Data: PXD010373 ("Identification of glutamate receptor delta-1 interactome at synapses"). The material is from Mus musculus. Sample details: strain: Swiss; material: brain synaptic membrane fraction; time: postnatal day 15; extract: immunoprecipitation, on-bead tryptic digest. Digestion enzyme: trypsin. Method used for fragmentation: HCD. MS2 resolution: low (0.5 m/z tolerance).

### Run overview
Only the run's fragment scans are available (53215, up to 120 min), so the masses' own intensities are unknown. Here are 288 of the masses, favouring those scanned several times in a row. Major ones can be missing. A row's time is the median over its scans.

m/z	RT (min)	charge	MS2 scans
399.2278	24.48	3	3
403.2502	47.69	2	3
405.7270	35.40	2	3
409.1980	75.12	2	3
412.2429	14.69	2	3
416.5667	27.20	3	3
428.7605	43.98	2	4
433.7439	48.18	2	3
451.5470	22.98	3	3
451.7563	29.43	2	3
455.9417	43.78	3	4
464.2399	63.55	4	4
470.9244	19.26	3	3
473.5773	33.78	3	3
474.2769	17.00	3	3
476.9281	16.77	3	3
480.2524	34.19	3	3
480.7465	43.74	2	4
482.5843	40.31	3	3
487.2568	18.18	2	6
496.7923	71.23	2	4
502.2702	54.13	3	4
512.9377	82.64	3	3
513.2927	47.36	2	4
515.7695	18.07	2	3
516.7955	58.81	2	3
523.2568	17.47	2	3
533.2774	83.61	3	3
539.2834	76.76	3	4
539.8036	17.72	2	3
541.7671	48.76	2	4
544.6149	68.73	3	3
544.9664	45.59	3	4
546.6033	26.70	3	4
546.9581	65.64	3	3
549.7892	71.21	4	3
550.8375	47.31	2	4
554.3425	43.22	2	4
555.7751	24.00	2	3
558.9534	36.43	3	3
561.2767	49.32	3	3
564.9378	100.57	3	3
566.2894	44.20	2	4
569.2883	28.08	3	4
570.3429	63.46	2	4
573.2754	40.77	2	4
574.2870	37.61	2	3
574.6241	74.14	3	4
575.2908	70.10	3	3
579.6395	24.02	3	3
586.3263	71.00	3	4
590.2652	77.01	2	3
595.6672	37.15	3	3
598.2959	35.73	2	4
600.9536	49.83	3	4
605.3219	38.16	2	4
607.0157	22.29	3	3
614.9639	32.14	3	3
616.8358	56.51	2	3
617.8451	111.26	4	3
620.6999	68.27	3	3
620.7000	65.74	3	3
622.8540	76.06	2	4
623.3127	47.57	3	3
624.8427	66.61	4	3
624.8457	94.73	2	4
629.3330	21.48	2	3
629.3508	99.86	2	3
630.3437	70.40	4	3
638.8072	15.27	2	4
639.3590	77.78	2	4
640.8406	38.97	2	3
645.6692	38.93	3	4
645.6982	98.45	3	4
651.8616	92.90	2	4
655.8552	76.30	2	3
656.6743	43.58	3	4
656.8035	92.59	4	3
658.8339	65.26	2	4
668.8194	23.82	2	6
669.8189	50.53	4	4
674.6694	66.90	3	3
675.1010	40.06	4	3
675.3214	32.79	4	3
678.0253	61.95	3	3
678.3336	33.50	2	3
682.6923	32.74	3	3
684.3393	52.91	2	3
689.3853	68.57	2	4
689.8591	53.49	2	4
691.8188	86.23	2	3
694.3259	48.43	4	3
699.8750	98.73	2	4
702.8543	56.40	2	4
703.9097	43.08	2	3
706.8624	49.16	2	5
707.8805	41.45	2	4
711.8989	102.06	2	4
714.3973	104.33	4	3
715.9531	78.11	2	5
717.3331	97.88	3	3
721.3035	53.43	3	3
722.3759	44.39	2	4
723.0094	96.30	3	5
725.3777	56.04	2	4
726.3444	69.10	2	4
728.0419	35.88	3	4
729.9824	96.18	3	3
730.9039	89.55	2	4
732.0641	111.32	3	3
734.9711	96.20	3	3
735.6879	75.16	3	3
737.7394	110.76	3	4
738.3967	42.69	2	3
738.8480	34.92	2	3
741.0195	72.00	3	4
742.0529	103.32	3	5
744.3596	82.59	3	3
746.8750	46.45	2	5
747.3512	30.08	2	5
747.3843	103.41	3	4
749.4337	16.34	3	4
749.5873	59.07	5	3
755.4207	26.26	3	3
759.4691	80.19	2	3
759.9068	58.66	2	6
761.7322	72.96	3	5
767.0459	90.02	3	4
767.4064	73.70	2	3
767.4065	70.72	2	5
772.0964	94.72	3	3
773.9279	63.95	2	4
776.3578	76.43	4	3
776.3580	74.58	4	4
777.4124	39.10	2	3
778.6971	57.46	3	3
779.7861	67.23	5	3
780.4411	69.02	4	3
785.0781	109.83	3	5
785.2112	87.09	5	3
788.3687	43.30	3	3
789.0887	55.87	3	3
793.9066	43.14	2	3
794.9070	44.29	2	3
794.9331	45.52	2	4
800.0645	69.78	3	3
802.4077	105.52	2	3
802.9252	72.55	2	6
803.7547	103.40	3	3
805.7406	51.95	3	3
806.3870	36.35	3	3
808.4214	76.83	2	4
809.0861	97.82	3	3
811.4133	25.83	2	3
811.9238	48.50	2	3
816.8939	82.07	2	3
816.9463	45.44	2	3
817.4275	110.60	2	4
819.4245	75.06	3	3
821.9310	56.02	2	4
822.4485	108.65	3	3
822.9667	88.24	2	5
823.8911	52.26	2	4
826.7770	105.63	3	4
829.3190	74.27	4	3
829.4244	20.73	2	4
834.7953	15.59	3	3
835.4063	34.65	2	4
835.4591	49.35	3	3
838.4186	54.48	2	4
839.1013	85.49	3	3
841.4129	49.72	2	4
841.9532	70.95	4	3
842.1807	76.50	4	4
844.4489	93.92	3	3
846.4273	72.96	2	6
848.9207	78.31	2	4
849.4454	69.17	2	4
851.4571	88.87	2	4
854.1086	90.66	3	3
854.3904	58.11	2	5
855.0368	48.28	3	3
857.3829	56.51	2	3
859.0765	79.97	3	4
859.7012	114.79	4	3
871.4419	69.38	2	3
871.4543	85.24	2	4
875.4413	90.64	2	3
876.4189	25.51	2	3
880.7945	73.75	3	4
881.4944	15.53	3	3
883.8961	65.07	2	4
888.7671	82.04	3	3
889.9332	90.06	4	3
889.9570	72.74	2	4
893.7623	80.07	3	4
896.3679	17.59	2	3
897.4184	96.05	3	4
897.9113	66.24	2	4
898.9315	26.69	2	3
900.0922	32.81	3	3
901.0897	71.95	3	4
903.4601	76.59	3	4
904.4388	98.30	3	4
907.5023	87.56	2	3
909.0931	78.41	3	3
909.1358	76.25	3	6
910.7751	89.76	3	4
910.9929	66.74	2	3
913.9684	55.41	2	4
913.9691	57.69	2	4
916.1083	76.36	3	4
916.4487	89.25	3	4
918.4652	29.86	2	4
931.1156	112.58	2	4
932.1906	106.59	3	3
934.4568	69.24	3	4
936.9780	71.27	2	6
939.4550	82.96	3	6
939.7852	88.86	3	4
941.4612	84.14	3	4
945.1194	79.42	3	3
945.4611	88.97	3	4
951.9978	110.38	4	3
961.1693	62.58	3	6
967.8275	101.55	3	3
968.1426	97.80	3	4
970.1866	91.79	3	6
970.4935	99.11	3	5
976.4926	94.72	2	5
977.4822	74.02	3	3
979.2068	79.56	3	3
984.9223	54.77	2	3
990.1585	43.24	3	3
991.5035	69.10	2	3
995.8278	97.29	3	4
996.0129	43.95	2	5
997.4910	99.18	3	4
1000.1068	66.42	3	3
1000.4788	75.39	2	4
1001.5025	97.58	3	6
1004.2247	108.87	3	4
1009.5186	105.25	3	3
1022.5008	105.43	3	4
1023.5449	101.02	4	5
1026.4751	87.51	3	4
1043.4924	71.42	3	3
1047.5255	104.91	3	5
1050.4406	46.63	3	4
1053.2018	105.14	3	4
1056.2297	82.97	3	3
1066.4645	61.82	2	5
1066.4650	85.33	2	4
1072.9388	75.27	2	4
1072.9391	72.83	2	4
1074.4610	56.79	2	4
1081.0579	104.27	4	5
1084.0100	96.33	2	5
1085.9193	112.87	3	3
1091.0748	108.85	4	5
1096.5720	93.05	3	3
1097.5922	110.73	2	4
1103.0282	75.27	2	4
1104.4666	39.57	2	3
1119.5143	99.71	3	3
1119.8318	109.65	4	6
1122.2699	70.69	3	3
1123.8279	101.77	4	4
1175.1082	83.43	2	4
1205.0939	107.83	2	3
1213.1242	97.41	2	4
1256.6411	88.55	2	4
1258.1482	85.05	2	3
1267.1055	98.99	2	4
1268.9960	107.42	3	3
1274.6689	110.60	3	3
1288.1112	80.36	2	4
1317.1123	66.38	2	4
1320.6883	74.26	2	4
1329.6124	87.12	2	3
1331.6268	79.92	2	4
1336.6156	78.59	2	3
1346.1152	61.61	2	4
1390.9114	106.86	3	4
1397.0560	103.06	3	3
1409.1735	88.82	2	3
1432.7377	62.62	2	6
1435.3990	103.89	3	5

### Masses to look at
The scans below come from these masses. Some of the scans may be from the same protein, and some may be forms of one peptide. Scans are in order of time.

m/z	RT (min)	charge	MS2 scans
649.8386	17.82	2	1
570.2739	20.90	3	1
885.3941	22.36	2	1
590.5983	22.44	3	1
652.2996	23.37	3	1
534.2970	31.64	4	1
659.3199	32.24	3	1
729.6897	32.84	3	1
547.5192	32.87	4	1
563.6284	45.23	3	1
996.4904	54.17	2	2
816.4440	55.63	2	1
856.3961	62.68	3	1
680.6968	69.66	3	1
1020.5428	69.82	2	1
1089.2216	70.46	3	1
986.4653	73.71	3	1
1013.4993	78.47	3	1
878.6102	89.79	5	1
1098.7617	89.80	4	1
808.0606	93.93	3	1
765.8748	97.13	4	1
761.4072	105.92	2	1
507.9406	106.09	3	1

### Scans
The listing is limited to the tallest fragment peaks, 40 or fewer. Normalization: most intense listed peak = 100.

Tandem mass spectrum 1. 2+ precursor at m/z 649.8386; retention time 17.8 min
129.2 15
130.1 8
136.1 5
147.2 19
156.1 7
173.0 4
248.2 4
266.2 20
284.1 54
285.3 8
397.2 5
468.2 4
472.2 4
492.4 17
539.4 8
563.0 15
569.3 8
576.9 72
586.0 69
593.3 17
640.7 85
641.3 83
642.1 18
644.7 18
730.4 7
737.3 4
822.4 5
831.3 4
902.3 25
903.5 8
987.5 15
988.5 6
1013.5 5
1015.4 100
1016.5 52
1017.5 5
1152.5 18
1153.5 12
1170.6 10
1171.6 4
Peak identities:
m/z 147.2: y1 +K
m/z 284.1: y2 +H
m/z 397.2: y3 +I
m/z 468.2: y4 +A
m/z 569.3: y5 +T
m/z 492.4: y8 2+ +REE
m/z 472.2: b4
m/z 730.4: b6 +EE
m/z 831.3: b7 +T
m/z 902.3: b8 +A
m/z 1015.4: b9 +I
m/z 1152.5: b10 +H
m/z 576.9: b10 2+
m/z 129.2: y1-H2O
m/z 266.2: y2-H2O
m/z 173.0: a2
m/z 987.5: a9
m/z 640.7: parent-H2O 2+
m/z 903.5: b8 isotope
m/z 1016.5: b9 isotope
m/z 1153.5: b10 isotope
Best hit: SLDREETAIHK
ID confidence: firm
Protein: Protocadherin 9 (Pcdh9, F8VPK8)

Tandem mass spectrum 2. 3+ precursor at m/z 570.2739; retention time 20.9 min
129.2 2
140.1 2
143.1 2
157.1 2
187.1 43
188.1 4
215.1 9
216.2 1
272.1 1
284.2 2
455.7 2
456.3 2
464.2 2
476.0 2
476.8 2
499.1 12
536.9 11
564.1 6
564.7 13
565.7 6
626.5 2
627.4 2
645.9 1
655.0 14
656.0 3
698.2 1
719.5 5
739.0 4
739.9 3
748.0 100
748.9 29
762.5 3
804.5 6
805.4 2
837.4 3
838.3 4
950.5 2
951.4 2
Peak identities:
m/z 626.5: y10 2+
m/z 655.0: y11 2+ +G
m/z 719.5: y12 2+ +E
m/z 748.0: y13 2+ +G
m/z 499.1: y13 3+
m/z 536.9: y14 3+ +L
m/z 215.1: b2 +TL
m/z 739.0: y13-H2O 2+
m/z 187.1: a2
m/z 564.7: parent-H2O 3+
Best hit: TLGEGHRAEYMTTSR
ID confidence: firm
Protein: SLIT-ROBO Rho GTPase-activating protein 1 (Srgap1, Q91Z69)

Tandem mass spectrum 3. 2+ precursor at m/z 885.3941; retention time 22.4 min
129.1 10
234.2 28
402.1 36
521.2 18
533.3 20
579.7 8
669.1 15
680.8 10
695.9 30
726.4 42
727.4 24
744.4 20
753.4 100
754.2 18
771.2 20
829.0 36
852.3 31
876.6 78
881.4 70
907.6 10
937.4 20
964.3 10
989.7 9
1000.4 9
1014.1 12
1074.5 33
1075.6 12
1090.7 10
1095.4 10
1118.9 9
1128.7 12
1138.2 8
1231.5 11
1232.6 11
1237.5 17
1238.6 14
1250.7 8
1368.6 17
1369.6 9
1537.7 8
Peak identities:
m/z 234.2: y2 +SK
m/z 521.2: y5 +SAE
m/z 937.4: y9
m/z 1074.5: y10 +H
m/z 1237.5: y11 +Y
m/z 1368.6: y12 +M
m/z 753.4: y13 2+ +H
m/z 402.1: b3 +TYH
m/z 533.3: b4 +M
m/z 129.1: y1-H2O
m/z 744.4: y13-H2O 2+
m/z 1231.5: b10-H2O
m/z 876.6: parent-H2O 2+
m/z 1075.6: y10 isotope
m/z 1238.6: y11 isotope
m/z 1369.6: y12 isotope
Best hit: TYHMYHSESISAESK
ID confidence: firm
Protein: SLIT-ROBO Rho GTPase-activating protein 1 (Srgap1, Q91Z69)

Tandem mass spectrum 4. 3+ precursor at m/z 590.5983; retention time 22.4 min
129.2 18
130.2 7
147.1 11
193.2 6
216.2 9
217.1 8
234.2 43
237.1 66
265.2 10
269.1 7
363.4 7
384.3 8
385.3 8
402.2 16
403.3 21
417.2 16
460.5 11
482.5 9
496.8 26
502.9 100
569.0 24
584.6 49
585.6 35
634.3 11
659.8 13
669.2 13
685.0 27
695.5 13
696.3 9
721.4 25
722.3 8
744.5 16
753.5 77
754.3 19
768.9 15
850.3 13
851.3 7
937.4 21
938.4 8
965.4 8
The same neutral mass as scan 3, in a different charge state and at about the same time. Recurring here: that scan's b3, y2, y9 and y13 2+.
Peak identities:
m/z 147.1: y1 +K
m/z 234.2: y2 +S
m/z 634.3: y6
m/z 721.4: y7 +S
m/z 850.3: y8 +E
m/z 937.4: y9 +S
m/z 685.0: y12 2+ +MYH
m/z 753.5: y13 2+ +H
m/z 502.9: y13 3+
m/z 265.2: b2 +TY
m/z 402.2: b3 +H
m/z 569.0: b9 2+
m/z 669.2: b11 2+ +IS
m/z 768.9: b13 2+ +AE
m/z 129.2: y1-H2O
m/z 216.2: y2-H2O
m/z 744.5: y13-H2O 2+
m/z 384.3: b3-H2O
m/z 659.8: b11-H2O 2+
m/z 695.5: b12-H2O 2+
m/z 237.1: a2
m/z 460.5: y9-H2O 2+ or b7 2+
m/z 584.6: parent-H2O 3+
m/z 722.3: y7 isotope
m/z 851.3: y8 isotope
m/z 938.4: y9 isotope
Best hit: TYHMYHSESISAESK
ID confidence: firm
Protein: SLIT-ROBO Rho GTPase-activating protein 1 (Srgap1, Q91Z69)

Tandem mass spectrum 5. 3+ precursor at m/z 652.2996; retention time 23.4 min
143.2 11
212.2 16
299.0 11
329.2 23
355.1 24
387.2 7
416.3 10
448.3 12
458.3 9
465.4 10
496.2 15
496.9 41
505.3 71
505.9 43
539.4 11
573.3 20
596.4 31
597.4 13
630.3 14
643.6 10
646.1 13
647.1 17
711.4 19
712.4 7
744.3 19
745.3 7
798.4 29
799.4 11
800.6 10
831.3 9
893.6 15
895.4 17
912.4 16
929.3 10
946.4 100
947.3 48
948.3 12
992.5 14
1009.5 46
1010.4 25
Peak identities:
m/z 329.2: y3 +GPR
m/z 539.4: y5 +PL
m/z 596.4: y6 +G
m/z 711.4: y7 +D
m/z 798.4: y8 +S
m/z 912.4: y9 +N
m/z 1009.5: y10 +P
m/z 505.3: y10 2+
m/z 387.2: b3 +RTE
m/z 458.3: b4 +A
m/z 573.3: b5 +D
m/z 630.3: b6 +G
m/z 744.3: b7 +N
m/z 831.3: b8 +S
m/z 416.3: b8 2+
m/z 946.4: b9 +D
m/z 895.4: y9-NH3
m/z 992.5: y10-NH3
m/z 496.2: y10-H2O 2+
m/z 929.3: b9-NH3
m/z 597.4: y6 isotope
m/z 712.4: y7 isotope
m/z 745.3: b7 isotope
m/z 799.4: y8 isotope
m/z 947.3: b9 isotope
m/z 1010.4: y10 isotope
Best hit: RTEADGNSDPNSDGPLGPR
ID confidence: firm
Protein: Protocadherin 9 (Pcdh9, F8VPK8)

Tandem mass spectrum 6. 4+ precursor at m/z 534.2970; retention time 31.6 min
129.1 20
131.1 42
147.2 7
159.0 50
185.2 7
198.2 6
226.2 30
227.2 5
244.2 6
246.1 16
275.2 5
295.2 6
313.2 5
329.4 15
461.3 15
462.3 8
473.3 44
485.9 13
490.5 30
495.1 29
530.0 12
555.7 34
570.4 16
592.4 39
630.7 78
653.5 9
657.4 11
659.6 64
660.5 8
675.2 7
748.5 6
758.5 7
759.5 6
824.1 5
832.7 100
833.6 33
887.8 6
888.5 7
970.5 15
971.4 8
Peak identities:
m/z 147.2: y1 +K
m/z 275.2: y2 +K
m/z 461.3: y4 +SV
m/z 657.4: y6 +PV
m/z 329.4: y6 2+
m/z 758.5: y7 +T
m/z 970.5: y9 +PD
m/z 485.9: y9 2+
m/z 675.2: y12 2+ +HLK
m/z 748.5: y13 2+ +F
m/z 832.7: y15 2+ +PA
m/z 555.7: y15 3+
m/z 630.7: y17 3+ +PQ
m/z 659.6: y18 3+ +S
m/z 159.0: b2 +SA
m/z 246.1: b3 +S
m/z 129.1: y1-H2O
m/z 131.1: a2
m/z 530.0: parent-H2O 4+
m/z 971.4: y9 isotope
Best hit: SASPQPAFHLKPDTPVSVKK
ID confidence: firm
Protein: Protocadherin 9 (Pcdh9, F8VPK8)

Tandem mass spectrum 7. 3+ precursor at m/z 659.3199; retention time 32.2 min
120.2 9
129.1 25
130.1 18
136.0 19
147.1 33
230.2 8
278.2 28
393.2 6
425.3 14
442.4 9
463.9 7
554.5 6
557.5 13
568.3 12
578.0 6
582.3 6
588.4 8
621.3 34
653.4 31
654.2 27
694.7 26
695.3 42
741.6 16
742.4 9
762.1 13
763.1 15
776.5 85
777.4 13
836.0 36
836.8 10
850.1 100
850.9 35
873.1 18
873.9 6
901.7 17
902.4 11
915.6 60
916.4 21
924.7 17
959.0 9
Peak identities:
m/z 147.1: y1 +K
m/z 278.2: y2 +M
m/z 425.3: y3 +F
m/z 588.4: y4 +Y
m/z 442.4: b7 2+
m/z 557.5: b9 2+ +TE
m/z 621.3: b10 2+ +Q
m/z 695.3: b11 2+ +F
m/z 463.9: b11 3+
m/z 776.5: b12 2+ +Y
m/z 850.1: b13 2+ +F
m/z 915.6: b14 2+ +M
m/z 901.7: y14-H2O 2+
m/z 129.1: a1 or y1-H2O
m/z 653.4: parent-H2O 3+
m/z 120.2: F immonium
m/z 136.0: Y immonium
Best hit: RRANQQETEQFYFMK
ID confidence: firm
Protein: SLIT-ROBO Rho GTPase-activating protein 1 (Srgap1, Q91Z69)

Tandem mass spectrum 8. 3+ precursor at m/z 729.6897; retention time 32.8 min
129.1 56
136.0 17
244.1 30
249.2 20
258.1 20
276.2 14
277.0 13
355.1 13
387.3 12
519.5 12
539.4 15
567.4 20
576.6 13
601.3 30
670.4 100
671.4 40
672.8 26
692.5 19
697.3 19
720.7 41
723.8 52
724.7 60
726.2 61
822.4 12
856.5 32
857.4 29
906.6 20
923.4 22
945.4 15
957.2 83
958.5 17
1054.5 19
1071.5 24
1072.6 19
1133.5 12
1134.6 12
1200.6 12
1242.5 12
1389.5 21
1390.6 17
Peak identities:
m/z 670.4: y6
m/z 945.4: y8 +FK
m/z 1133.5: y10 +ST
m/z 567.4: y10 2+
m/z 244.1: b2 +RS
m/z 822.4: b8
m/z 923.4: b9 +T
m/z 1054.5: b10 +M
m/z 1242.5: b12 +ST
m/z 1389.5: b13 +F
m/z 129.1: a1
m/z 723.8: parent-H2O 3+
m/z 671.4: y6 isotope
m/z 1390.6: b13 isotope
Best hit: RSTSSSSETMSTFKPMVAPR
ID confidence: good
Protein: SLIT-ROBO Rho GTPase-activating protein 1 (Srgap1, Q91Z69)

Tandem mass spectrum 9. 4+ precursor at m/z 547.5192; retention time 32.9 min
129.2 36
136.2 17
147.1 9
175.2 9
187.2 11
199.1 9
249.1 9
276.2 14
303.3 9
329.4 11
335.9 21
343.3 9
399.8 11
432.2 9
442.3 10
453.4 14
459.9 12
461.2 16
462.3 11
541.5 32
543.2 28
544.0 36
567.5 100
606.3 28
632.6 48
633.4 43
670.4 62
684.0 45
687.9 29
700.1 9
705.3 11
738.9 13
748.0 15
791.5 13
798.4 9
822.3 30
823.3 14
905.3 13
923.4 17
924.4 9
The same neutral mass as scan 8, at another charge and at about the same time. The peaks in common include scan 8's b8, b9, y6 and y10 2+.
Peak identities:
m/z 175.2: y1 +R
m/z 343.3: y3 +AP
m/z 442.3: y4 +V
m/z 670.4: y6 +PM
m/z 335.9: y6 2+
m/z 798.4: y7 +K
m/z 399.8: y7 2+
m/z 567.5: y10 2+ +STF
m/z 632.6: y11 2+ +M
m/z 748.0: y13 2+ +ET
m/z 791.5: y14 2+ +S
m/z 432.2: b4
m/z 606.3: b6 +SS
m/z 822.3: b8 +SE
m/z 923.4: b9 +T
m/z 905.3: b9-H2O
m/z 129.2: a1
m/z 543.2: parent-H2O 4+
m/z 823.3: b8 isotope
m/z 924.4: b9 isotope
Best hit: RSTSSSSETMSTFKPMVAPR
ID confidence: firm
Protein: SLIT-ROBO Rho GTPase-activating protein 1 (Srgap1, Q91Z69)

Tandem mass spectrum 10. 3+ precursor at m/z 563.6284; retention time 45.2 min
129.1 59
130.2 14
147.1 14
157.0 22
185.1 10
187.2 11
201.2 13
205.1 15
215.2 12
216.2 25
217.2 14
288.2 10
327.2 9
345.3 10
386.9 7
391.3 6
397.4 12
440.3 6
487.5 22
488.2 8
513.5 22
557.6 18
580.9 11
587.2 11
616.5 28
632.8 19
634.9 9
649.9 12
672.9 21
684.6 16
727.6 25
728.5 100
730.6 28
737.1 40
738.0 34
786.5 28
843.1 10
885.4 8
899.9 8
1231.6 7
Peak identities:
m/z 147.1: y1 +K
m/z 391.3: y3 +LM
m/z 386.9: y6 2+ +HED
m/z 885.4: y7 +L
m/z 580.9: y9 2+ +FQ
m/z 1231.6: y10 +A
m/z 616.5: y10 2+
m/z 672.9: y11 2+ +I
m/z 737.1: y12 2+ +E
m/z 216.2: b2 +SK
m/z 345.3: b3 +E
m/z 649.9: b11 2+
m/z 129.1: y1-H2O
m/z 488.2: y4-H2O
m/z 728.5: y12-H2O 2+
m/z 327.2: b3-H2O
m/z 440.3: b4-H2O
m/z 786.5: b7-H2O
m/z 557.6: parent-H2O 3+
Best hit: SKEIAFQLHEDLMK
ID confidence: firm
Protein: SLIT-ROBO Rho GTPase-activating protein 1 (Srgap1, Q91Z69)

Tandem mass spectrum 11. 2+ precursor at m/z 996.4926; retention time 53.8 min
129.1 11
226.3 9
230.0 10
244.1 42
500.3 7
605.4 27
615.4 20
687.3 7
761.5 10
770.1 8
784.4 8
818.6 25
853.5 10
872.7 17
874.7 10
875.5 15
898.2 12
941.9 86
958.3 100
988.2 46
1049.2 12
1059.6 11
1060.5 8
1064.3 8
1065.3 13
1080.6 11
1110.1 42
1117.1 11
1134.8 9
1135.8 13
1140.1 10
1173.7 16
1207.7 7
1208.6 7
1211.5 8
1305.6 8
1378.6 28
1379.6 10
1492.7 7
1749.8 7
Peak identities:
m/z 244.1: y2 +PK
m/z 687.3: y6
m/z 1080.6: y9 +FFV
m/z 1208.6: y10 +Q
m/z 1492.7: y12 +HF
m/z 872.7: y14 2+ +HN
m/z 500.3: b4
m/z 784.4: b6 +HF
m/z 1059.6: b8 +QF
m/z 1305.6: b10 +FV
m/z 761.5: b12 2+ +SE
m/z 818.6: b13 2+ +N
m/z 129.1: y1-H2O
m/z 226.3: y2-H2O
m/z 1060.5: b8 isotope
Best hit: FTHNHFQFFVSENLPK
ID confidence: firm
Protein: Protocadherin 9 (Pcdh9, F8VPK8)

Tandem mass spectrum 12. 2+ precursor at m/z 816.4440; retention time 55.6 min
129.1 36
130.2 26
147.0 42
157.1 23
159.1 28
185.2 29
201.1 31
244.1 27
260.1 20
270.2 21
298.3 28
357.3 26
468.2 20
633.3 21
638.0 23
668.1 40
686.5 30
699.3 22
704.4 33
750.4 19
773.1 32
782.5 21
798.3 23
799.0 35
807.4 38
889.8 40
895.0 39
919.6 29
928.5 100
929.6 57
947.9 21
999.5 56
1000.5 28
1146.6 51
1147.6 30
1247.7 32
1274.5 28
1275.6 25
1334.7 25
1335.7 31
Peak identities:
m/z 147.0: y1 +K
m/z 260.1: y2 +I
m/z 928.5: y7
m/z 999.5: y8 +A
m/z 1146.6: y9 +F
m/z 1247.7: y10 +T
m/z 1334.7: y11 +S
m/z 668.1: y11 2+
m/z 773.1: y13 2+ +PL
m/z 185.2: b2 +SP
m/z 298.3: b3 +L
m/z 633.3: b6 +STF
m/z 704.4: b7 +A
m/z 129.1: y1-H2O
m/z 468.2: b5-H2O
m/z 157.1: a2
m/z 270.2: a3
m/z 357.3: a4
m/z 807.4: parent-H2O 2+
m/z 159.1: W immonium
m/z 1000.5: y8 isotope
m/z 1147.6: y9 isotope
Best hit: SPLSTFAPQKEWIK
ID confidence: firm
Protein: Protocadherin 9 (Pcdh9, F8VPK8)

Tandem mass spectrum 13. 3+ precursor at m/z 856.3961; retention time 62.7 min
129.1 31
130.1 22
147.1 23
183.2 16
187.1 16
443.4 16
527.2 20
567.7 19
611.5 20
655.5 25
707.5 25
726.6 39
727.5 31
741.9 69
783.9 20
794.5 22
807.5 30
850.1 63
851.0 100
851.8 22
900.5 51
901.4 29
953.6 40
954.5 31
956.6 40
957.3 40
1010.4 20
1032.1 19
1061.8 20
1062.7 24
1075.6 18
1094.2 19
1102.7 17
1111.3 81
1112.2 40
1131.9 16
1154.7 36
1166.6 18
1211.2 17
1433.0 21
Peak identities:
m/z 147.1: y1 +K
m/z 655.5: y6
m/z 953.6: y18 2+
m/z 741.9: b14 2+
m/z 807.5: b15 2+ +M
m/z 900.5: b17 2+ +AD
m/z 957.3: b18 2+ +I
m/z 1061.8: b20 2+ +PL
m/z 1154.7: b22 2+ +AN
m/z 1211.2: b23 2+ +L
m/z 129.1: y1-H2O
Best hit: (-17.03)-QYGSNEGHFNNGGHMADIPLANLK
ID confidence: good
Protein: Protocadherin 9 (Pcdh9, F8VPK8)

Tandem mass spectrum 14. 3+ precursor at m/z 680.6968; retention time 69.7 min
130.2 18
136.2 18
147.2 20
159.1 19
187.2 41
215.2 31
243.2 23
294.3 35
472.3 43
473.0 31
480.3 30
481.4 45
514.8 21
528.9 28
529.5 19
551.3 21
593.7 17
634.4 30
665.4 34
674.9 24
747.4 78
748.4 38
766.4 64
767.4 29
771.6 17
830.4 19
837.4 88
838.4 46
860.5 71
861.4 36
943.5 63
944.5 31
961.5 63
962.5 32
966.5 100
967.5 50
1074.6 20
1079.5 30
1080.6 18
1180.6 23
Peak identities:
m/z 147.2: y1 +K
m/z 294.3: y2 +F
m/z 480.3: y4 +SV
m/z 551.3: y5 +A
m/z 665.4: y6 +N
m/z 766.4: y7 +T
m/z 837.4: y8 +A
m/z 966.5: y9 +E
m/z 1079.5: y10 +L
m/z 1180.6: y11 +T
m/z 634.4: b5
m/z 747.4: b6 +L
m/z 860.5: b7 +L
m/z 961.5: b8 +T
m/z 481.4: b8 2+
m/z 1074.6: b9 +L
m/z 130.2: y1-NH3
m/z 943.5: b8-H2O
m/z 528.9: b9-H2O 2+
m/z 593.7: b10-H2O 2+ or b10-NH3 2+
m/z 674.9: parent-H2O 3+
m/z 136.2: Y immonium
m/z 748.4: b6 isotope
m/z 767.4: y7 isotope
m/z 838.4: y8 isotope
m/z 861.4: b7 isotope
m/z 944.5: b8-H2O isotope
m/z 962.5: b8 isotope
m/z 967.5: y9 isotope
m/z 1080.6: y10 isotope
Best hit: ARNEYLLTLEATNASVFK
ID confidence: firm
Protein: SLIT-ROBO Rho GTPase-activating protein 1 (Srgap1, Q91Z69)

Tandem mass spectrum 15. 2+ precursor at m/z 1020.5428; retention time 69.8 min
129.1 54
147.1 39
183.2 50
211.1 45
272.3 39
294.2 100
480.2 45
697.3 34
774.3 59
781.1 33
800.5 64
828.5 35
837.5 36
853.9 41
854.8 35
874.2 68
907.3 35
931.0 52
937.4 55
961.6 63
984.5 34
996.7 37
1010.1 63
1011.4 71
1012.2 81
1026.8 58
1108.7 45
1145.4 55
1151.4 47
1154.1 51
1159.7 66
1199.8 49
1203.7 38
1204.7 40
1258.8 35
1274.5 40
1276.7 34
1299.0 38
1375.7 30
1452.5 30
The same neutral mass as scan 14, at another charge and at about the same time. Shared peaks include scan 14's b8, y1, y2, y4 and y8.
Peak identities:
m/z 147.1: y1 +K
m/z 294.2: y2 +F
m/z 480.2: y4 +SV
m/z 837.5: y8
m/z 907.3: y16 2+
m/z 961.6: b8
m/z 1203.7: b10 +LE
m/z 1274.5: b11 +A
m/z 1375.7: b12 +T
m/z 129.1: y1-H2O
m/z 211.1: b2-NH3
m/z 1011.4: parent-H2O 2+
Best hit: ARNEYLLTLEATNASVFK
ID confidence: good
Protein: SLIT-ROBO Rho GTPase-activating protein 1 (Srgap1, Q91Z69)

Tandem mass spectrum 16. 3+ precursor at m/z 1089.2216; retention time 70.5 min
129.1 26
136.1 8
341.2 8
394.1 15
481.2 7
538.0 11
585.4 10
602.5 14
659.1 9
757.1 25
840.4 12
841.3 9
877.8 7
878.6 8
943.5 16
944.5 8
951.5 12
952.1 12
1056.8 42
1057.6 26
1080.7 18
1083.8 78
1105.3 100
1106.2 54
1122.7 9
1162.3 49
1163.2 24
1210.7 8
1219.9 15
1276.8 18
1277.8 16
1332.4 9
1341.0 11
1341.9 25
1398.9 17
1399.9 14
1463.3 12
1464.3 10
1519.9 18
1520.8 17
Peak identities:
m/z 481.2: y8 2+
m/z 538.0: y9 2+ +L
m/z 602.5: y10 2+ +E
m/z 659.1: y11 2+ +I
m/z 951.5: y16 2+
m/z 1056.8: y18 2+ +PI
m/z 1105.3: y19 2+ +P
m/z 1162.3: y20 2+ +N
m/z 1219.9: y21 2+ +D
m/z 1276.8: y22 2+ +N
m/z 1341.0: y23 2+ +E
m/z 1398.9: y24 2+ +D
m/z 1463.3: y25 2+ +E
m/z 1519.9: y26 2+ +L
m/z 341.2: b3 +VKL
m/z 585.4: b5 +ED
m/z 943.5: b8 +END
m/z 1210.7: y21-H2O 2+
m/z 1332.4: y23-H2O 2+
m/z 944.5: b8 isotope
Best hit: VKLEDENDNPPIFNQPVIELSVSENNRR
ID confidence: firm
Protein: Protocadherin 9 (Pcdh9, F8VPK8)

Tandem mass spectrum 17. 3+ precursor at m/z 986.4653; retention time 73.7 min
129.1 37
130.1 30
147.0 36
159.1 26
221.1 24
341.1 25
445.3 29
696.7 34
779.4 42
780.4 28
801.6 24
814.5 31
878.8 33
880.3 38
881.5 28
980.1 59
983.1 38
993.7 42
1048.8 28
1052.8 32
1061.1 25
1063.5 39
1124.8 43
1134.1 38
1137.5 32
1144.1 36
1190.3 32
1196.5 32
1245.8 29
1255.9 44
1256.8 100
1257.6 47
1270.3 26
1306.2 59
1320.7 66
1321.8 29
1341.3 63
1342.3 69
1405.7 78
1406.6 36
Peak identities: -
Best hit: not identified

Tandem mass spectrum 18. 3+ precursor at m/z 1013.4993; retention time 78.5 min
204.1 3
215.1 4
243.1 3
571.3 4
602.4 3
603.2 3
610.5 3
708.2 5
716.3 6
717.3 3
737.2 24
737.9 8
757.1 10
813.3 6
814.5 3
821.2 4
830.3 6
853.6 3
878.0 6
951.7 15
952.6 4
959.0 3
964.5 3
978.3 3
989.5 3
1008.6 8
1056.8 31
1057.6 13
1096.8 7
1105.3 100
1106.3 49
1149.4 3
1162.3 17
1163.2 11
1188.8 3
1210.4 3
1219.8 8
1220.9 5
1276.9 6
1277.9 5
Relative to scan 16, the neutral mass is about 227.17 Da lighter. Shared peaks include scan 16's y10 2+, y16 2+, y18 2+, y19 2+, y20 2+, y21 2+ and y22 2+. Shifted by that mass: that scan's b8 to 716.3 (b6 here).
Peak identities:
m/z 602.4: y10 2+
m/z 757.1: y13 2+ +PVI
m/z 821.2: y14 2+ +Q
m/z 878.0: y15 2+ +N
m/z 951.7: y16 2+ +F
m/z 1056.8: y18 2+ +PI
m/z 1105.3: y19 2+ +P
m/z 737.2: y19 3+
m/z 1162.3: y20 2+ +N
m/z 1219.8: y21 2+ +D
m/z 1276.9: y22 2+ +N
m/z 243.1: b2 +LE
m/z 716.3: b6
m/z 830.3: b7 +N
m/z 813.3: b7-NH3
m/z 215.1: a2
m/z 717.3: b6 isotope
m/z 814.5: b7-NH3 isotope
Best hit: LEDENDNPPIFNQPVIELSVSENNRR
ID confidence: good
Protein: Protocadherin 9 (Pcdh9, F8VPK8)

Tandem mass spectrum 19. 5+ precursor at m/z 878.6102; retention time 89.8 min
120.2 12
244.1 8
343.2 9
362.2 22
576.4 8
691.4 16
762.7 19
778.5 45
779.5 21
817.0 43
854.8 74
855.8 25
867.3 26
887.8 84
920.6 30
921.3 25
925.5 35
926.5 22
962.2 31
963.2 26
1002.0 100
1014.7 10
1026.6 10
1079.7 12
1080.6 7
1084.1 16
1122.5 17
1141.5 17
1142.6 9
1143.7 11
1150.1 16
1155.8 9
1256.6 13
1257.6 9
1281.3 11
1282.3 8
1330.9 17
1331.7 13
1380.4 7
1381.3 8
Peak identities:
m/z 362.2: y3 +SQK
m/z 576.4: y5 +TL
m/z 691.4: y6 +D
m/z 778.5: y7 +S
m/z 925.5: y8 +F
m/z 1026.6: y9 +T
m/z 1141.5: y10 +D
m/z 1256.6: y11 +D
m/z 962.2: b17 2+
m/z 762.7: b20 3+ +PHQ
m/z 817.0: b21 3+ +Y
m/z 1281.3: b22 2+ +I
m/z 854.8: b22 3+
m/z 1330.9: b23 2+ +V
m/z 887.8: b23 3+
m/z 1380.4: b24 2+ +V
m/z 920.6: b24 3+
m/z 1155.8: b30 3+
m/z 120.2: F immonium
m/z 779.5: y7 isotope
m/z 926.5: y8 isotope
m/z 1142.6: y10 isotope
m/z 1257.6: y11 isotope
Best hit: ASEDWWEGRHNGIDGLVPHQYIVVQDMDDTFSDTLSQK
ID confidence: good
Protein: SLIT-ROBO Rho GTPase-activating protein 1 (Srgap1, Q91Z69)

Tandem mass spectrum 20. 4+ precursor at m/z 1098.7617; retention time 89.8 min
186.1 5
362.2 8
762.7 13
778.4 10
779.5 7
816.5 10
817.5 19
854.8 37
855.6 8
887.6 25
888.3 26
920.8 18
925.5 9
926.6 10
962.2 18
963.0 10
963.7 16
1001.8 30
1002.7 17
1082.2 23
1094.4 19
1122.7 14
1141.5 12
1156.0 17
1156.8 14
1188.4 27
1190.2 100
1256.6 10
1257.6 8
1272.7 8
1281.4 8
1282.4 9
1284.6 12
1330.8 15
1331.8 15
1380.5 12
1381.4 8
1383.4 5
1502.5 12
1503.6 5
Peak identities:
m/z 362.2: y3 +SQK
m/z 778.4: y7
m/z 925.5: y8 +F
m/z 1141.5: y10 +DT
m/z 1256.6: y11 +D
m/z 1502.5: y13 +DM
m/z 962.2: b17 2+
m/z 762.7: b20 3+ +PHQ
m/z 1281.4: b22 2+ +YI
m/z 854.8: b22 3+
m/z 1330.8: b23 2+ +V
m/z 887.6: b23 3+
m/z 1380.5: b24 2+ +V
m/z 920.8: b24 3+
m/z 1001.8: b26 3+ +QD
m/z 1156.0: b30 3+
m/z 1257.6: y11 isotope
m/z 1503.6: y13 isotope
Best hit: ASEDWWEGRHNGIDGLVPHQYIVVQDMDDTFSDTLSQK at M+3
ID confidence: fair
Alternatives: ASEDWWEGRHN(+0.98)GIDGLVPHQYIVVQDMDDTFSDTLSQK at M+2 - speculative
Either deamidation, or the instrument picked a heavier isotope.
Protein: SLIT-ROBO Rho GTPase-activating protein 1 (Srgap1, Q91Z69)

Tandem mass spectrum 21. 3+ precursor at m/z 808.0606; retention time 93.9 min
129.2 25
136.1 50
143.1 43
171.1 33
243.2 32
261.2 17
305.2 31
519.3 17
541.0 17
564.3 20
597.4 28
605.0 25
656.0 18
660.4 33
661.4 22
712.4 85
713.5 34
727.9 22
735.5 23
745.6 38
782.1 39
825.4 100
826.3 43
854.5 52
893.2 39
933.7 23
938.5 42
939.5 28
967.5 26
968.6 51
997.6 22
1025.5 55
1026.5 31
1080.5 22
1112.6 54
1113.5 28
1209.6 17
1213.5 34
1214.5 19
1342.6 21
Peak identities:
m/z 305.2: y3 +GTK
m/z 597.4: y5 +YE
m/z 712.4: y6 +D
m/z 825.4: y7 +L
m/z 938.5: y8 +L
m/z 1025.5: y9 +S
m/z 1112.6: y10 +S
m/z 1213.5: y11 +T
m/z 1342.6: y12 +E
m/z 171.1: b2 +AV
m/z 854.5: b7
m/z 967.5: b8 +L
m/z 1080.5: b9 +L
m/z 541.0: b9 2+
m/z 1209.6: b10 +E
m/z 656.0: b11 2+ +T
m/z 129.2: y1-H2O
m/z 143.1: a2
m/z 136.1: Y immonium
m/z 713.5: y6 isotope
m/z 826.3: y7 isotope
m/z 939.5: y8 isotope
m/z 1026.5: y9 isotope
m/z 1113.5: y10 isotope
m/z 1214.5: y11 isotope
Best hit: AVYDNQYLLETSSLLDYEGTK
ID confidence: firm
Protein: Protocadherin 9 (Pcdh9, F8VPK8)

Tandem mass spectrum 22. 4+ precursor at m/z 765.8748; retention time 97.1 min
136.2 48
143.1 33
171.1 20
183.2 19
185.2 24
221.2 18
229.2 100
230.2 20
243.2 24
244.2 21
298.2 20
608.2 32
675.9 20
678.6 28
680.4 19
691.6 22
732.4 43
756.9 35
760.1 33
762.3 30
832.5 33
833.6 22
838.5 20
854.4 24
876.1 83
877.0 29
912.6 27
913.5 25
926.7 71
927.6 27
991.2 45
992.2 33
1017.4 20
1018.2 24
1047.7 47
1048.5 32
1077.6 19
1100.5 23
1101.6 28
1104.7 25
Peak identities:
m/z 675.9: y11 2+
m/z 732.4: y12 2+ +L
m/z 832.5: y14 2+ +SL
m/z 876.1: y15 2+ +S
m/z 926.7: y16 2+ +T
m/z 991.2: y17 2+ +E
m/z 1047.7: y18 2+ +L
m/z 171.1: b2 +AV
m/z 854.4: b7
m/z 143.1: a2
m/z 136.2: Y immonium
Best hit: AVYDNQYLLETSSLLDYEGTKEFSFK
ID confidence: good
Protein: Protocadherin 9 (Pcdh9, F8VPK8)

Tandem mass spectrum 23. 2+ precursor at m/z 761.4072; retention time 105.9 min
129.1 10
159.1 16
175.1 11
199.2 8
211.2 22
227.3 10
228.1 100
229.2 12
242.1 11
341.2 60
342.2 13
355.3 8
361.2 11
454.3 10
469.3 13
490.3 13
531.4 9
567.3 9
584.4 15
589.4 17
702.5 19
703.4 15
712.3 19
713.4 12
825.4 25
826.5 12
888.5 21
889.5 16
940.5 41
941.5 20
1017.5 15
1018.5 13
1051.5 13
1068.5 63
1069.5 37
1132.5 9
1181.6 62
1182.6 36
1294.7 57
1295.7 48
Peak identities:
m/z 175.1: y1 +R
m/z 469.3: y3 +FF
m/z 584.4: y4 +D
m/z 712.3: y5 +Q
m/z 825.4: y6 +L
m/z 940.5: y7 +D
m/z 1068.5: y8 +Q
m/z 1181.6: y9 +L
m/z 1294.7: y10 +L
m/z 228.1: b2 +VQ
m/z 341.2: b3 +L
m/z 454.3: b4 +L
m/z 567.3: y4-NH3
m/z 1051.5: y8-NH3
m/z 211.2: b2-NH3
m/z 826.5: y6 isotope
m/z 941.5: y7 isotope
m/z 1069.5: y8 isotope
m/z 1182.6: y9 isotope
m/z 1295.7: y10 isotope
Best hit: VQLLQDLQDFFR
ID confidence: firm
Protein: SLIT-ROBO Rho GTPase-activating protein 1 (Srgap1, Q91Z69) (or a close relative)

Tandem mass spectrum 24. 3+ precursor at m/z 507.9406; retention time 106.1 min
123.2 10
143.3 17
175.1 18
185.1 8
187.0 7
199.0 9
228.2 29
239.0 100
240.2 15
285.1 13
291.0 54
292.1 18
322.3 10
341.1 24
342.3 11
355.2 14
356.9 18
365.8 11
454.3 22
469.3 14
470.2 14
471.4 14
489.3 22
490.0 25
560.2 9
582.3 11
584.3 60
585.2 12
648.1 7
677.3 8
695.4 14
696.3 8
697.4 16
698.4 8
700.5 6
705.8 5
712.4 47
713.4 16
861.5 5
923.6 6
The same neutral mass as scan 23, in a different charge state and at about the same time. Recurring here: that scan's b2, b3, b4, y1, y3, y4 and y5.
Peak identities:
m/z 175.1: y1 +R
m/z 322.3: y2 +F
m/z 469.3: y3 +F
m/z 584.3: y4 +D
m/z 712.4: y5 +Q
m/z 356.9: y5 2+
m/z 648.1: y10 2+
m/z 228.2: b2 +VQ
m/z 341.1: b3 +L
m/z 454.3: b4 +L
m/z 582.3: b5 +Q
m/z 697.4: b6 +D
m/z 695.4: y5-NH3
m/z 585.2: y4 isotope
m/z 696.3: y5-NH3 isotope
m/z 698.4: b6 isotope
m/z 713.4: y5 isotope
Best hit: VQLLQDLQDFFR
ID confidence: firm
Protein: SLIT-ROBO Rho GTPase-activating protein 1 (Srgap1, Q91Z69) (or a close relative)

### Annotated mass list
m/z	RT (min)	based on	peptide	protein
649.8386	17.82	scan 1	SLDREETAIHK	Pcdh9
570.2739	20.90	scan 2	TLGEGHRAEYMTTSR	Srgap1
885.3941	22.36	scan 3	TYHMYHSESISAESK	Srgap1
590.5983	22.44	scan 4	TYHMYHSESISAESK	Srgap1
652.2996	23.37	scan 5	RTEADGNSDPNSDGPLGPR	Pcdh9
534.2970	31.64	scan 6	SASPQPAFHLKPDTPVSVKK	Pcdh9
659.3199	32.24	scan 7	RRANQQETEQFYFMK	Srgap1
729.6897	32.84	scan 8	RSTSSSSETMSTFKPMVAPR	Srgap1
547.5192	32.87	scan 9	RSTSSSSETMSTFKPMVAPR	Srgap1
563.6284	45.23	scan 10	SKEIAFQLHEDLMK	Srgap1
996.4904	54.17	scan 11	FTHNHFQFFVSENLPK	Pcdh9
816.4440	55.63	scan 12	SPLSTFAPQKEWIK	Pcdh9
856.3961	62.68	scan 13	(-17.03)-QYGSNEGHFNNGGHMADIPLANLK	Pcdh9
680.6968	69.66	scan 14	ARNEYLLTLEATNASVFK	Srgap1
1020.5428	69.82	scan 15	ARNEYLLTLEATNASVFK	Srgap1
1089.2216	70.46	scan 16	VKLEDENDNPPIFNQPVIELSVSENNRR	Pcdh9
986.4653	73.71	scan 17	unlabelled	-
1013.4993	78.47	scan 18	LEDENDNPPIFNQPVIELSVSENNRR	Pcdh9
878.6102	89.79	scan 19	ASEDWWEGRHNGIDGLVPHQYIVVQDMDDTFSDTLSQK	Srgap1
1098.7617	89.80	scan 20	ASEDWWEGRHNGIDGLVPHQYIVVQDMDDTFSDTLSQK at M+3 (uncertain)	Srgap1
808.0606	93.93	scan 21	AVYDNQYLLETSSLLDYEGTK	Pcdh9
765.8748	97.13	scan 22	AVYDNQYLLETSSLLDYEGTKEFSFK	Pcdh9
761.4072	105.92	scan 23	VQLLQDLQDFFR	Srgap1 (or a close relative)
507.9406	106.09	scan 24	VQLLQDLQDFFR	Srgap1 (or a close relative)

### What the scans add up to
- Scans 1, 5, 6, 11, 12, 13, 16, 18, 21 and 22: 10 peptides of Protocadherin 9 (Pcdh9, F8VPK8). These scans cover residues 317-327, 413-438, 457-484, 572-587, 941-960, 1102-1120, 1156-1169 and 1197-1220 of its 1237 residues.
- Scans 2, 3, 4, 7, 8, 9, 10, 14, 15, 19, 20, 23 and 24: 8 peptides of SLIT-ROBO Rho GTPase-activating protein 1 (Srgap1, Q91Z69). These scans cover residues 43-54, 143-156, 167-181, 239-256, 428-442, 466-480, 753-790 and 1003-1022 of its 1062 residues. 1 of the peptides could also come from a close relative.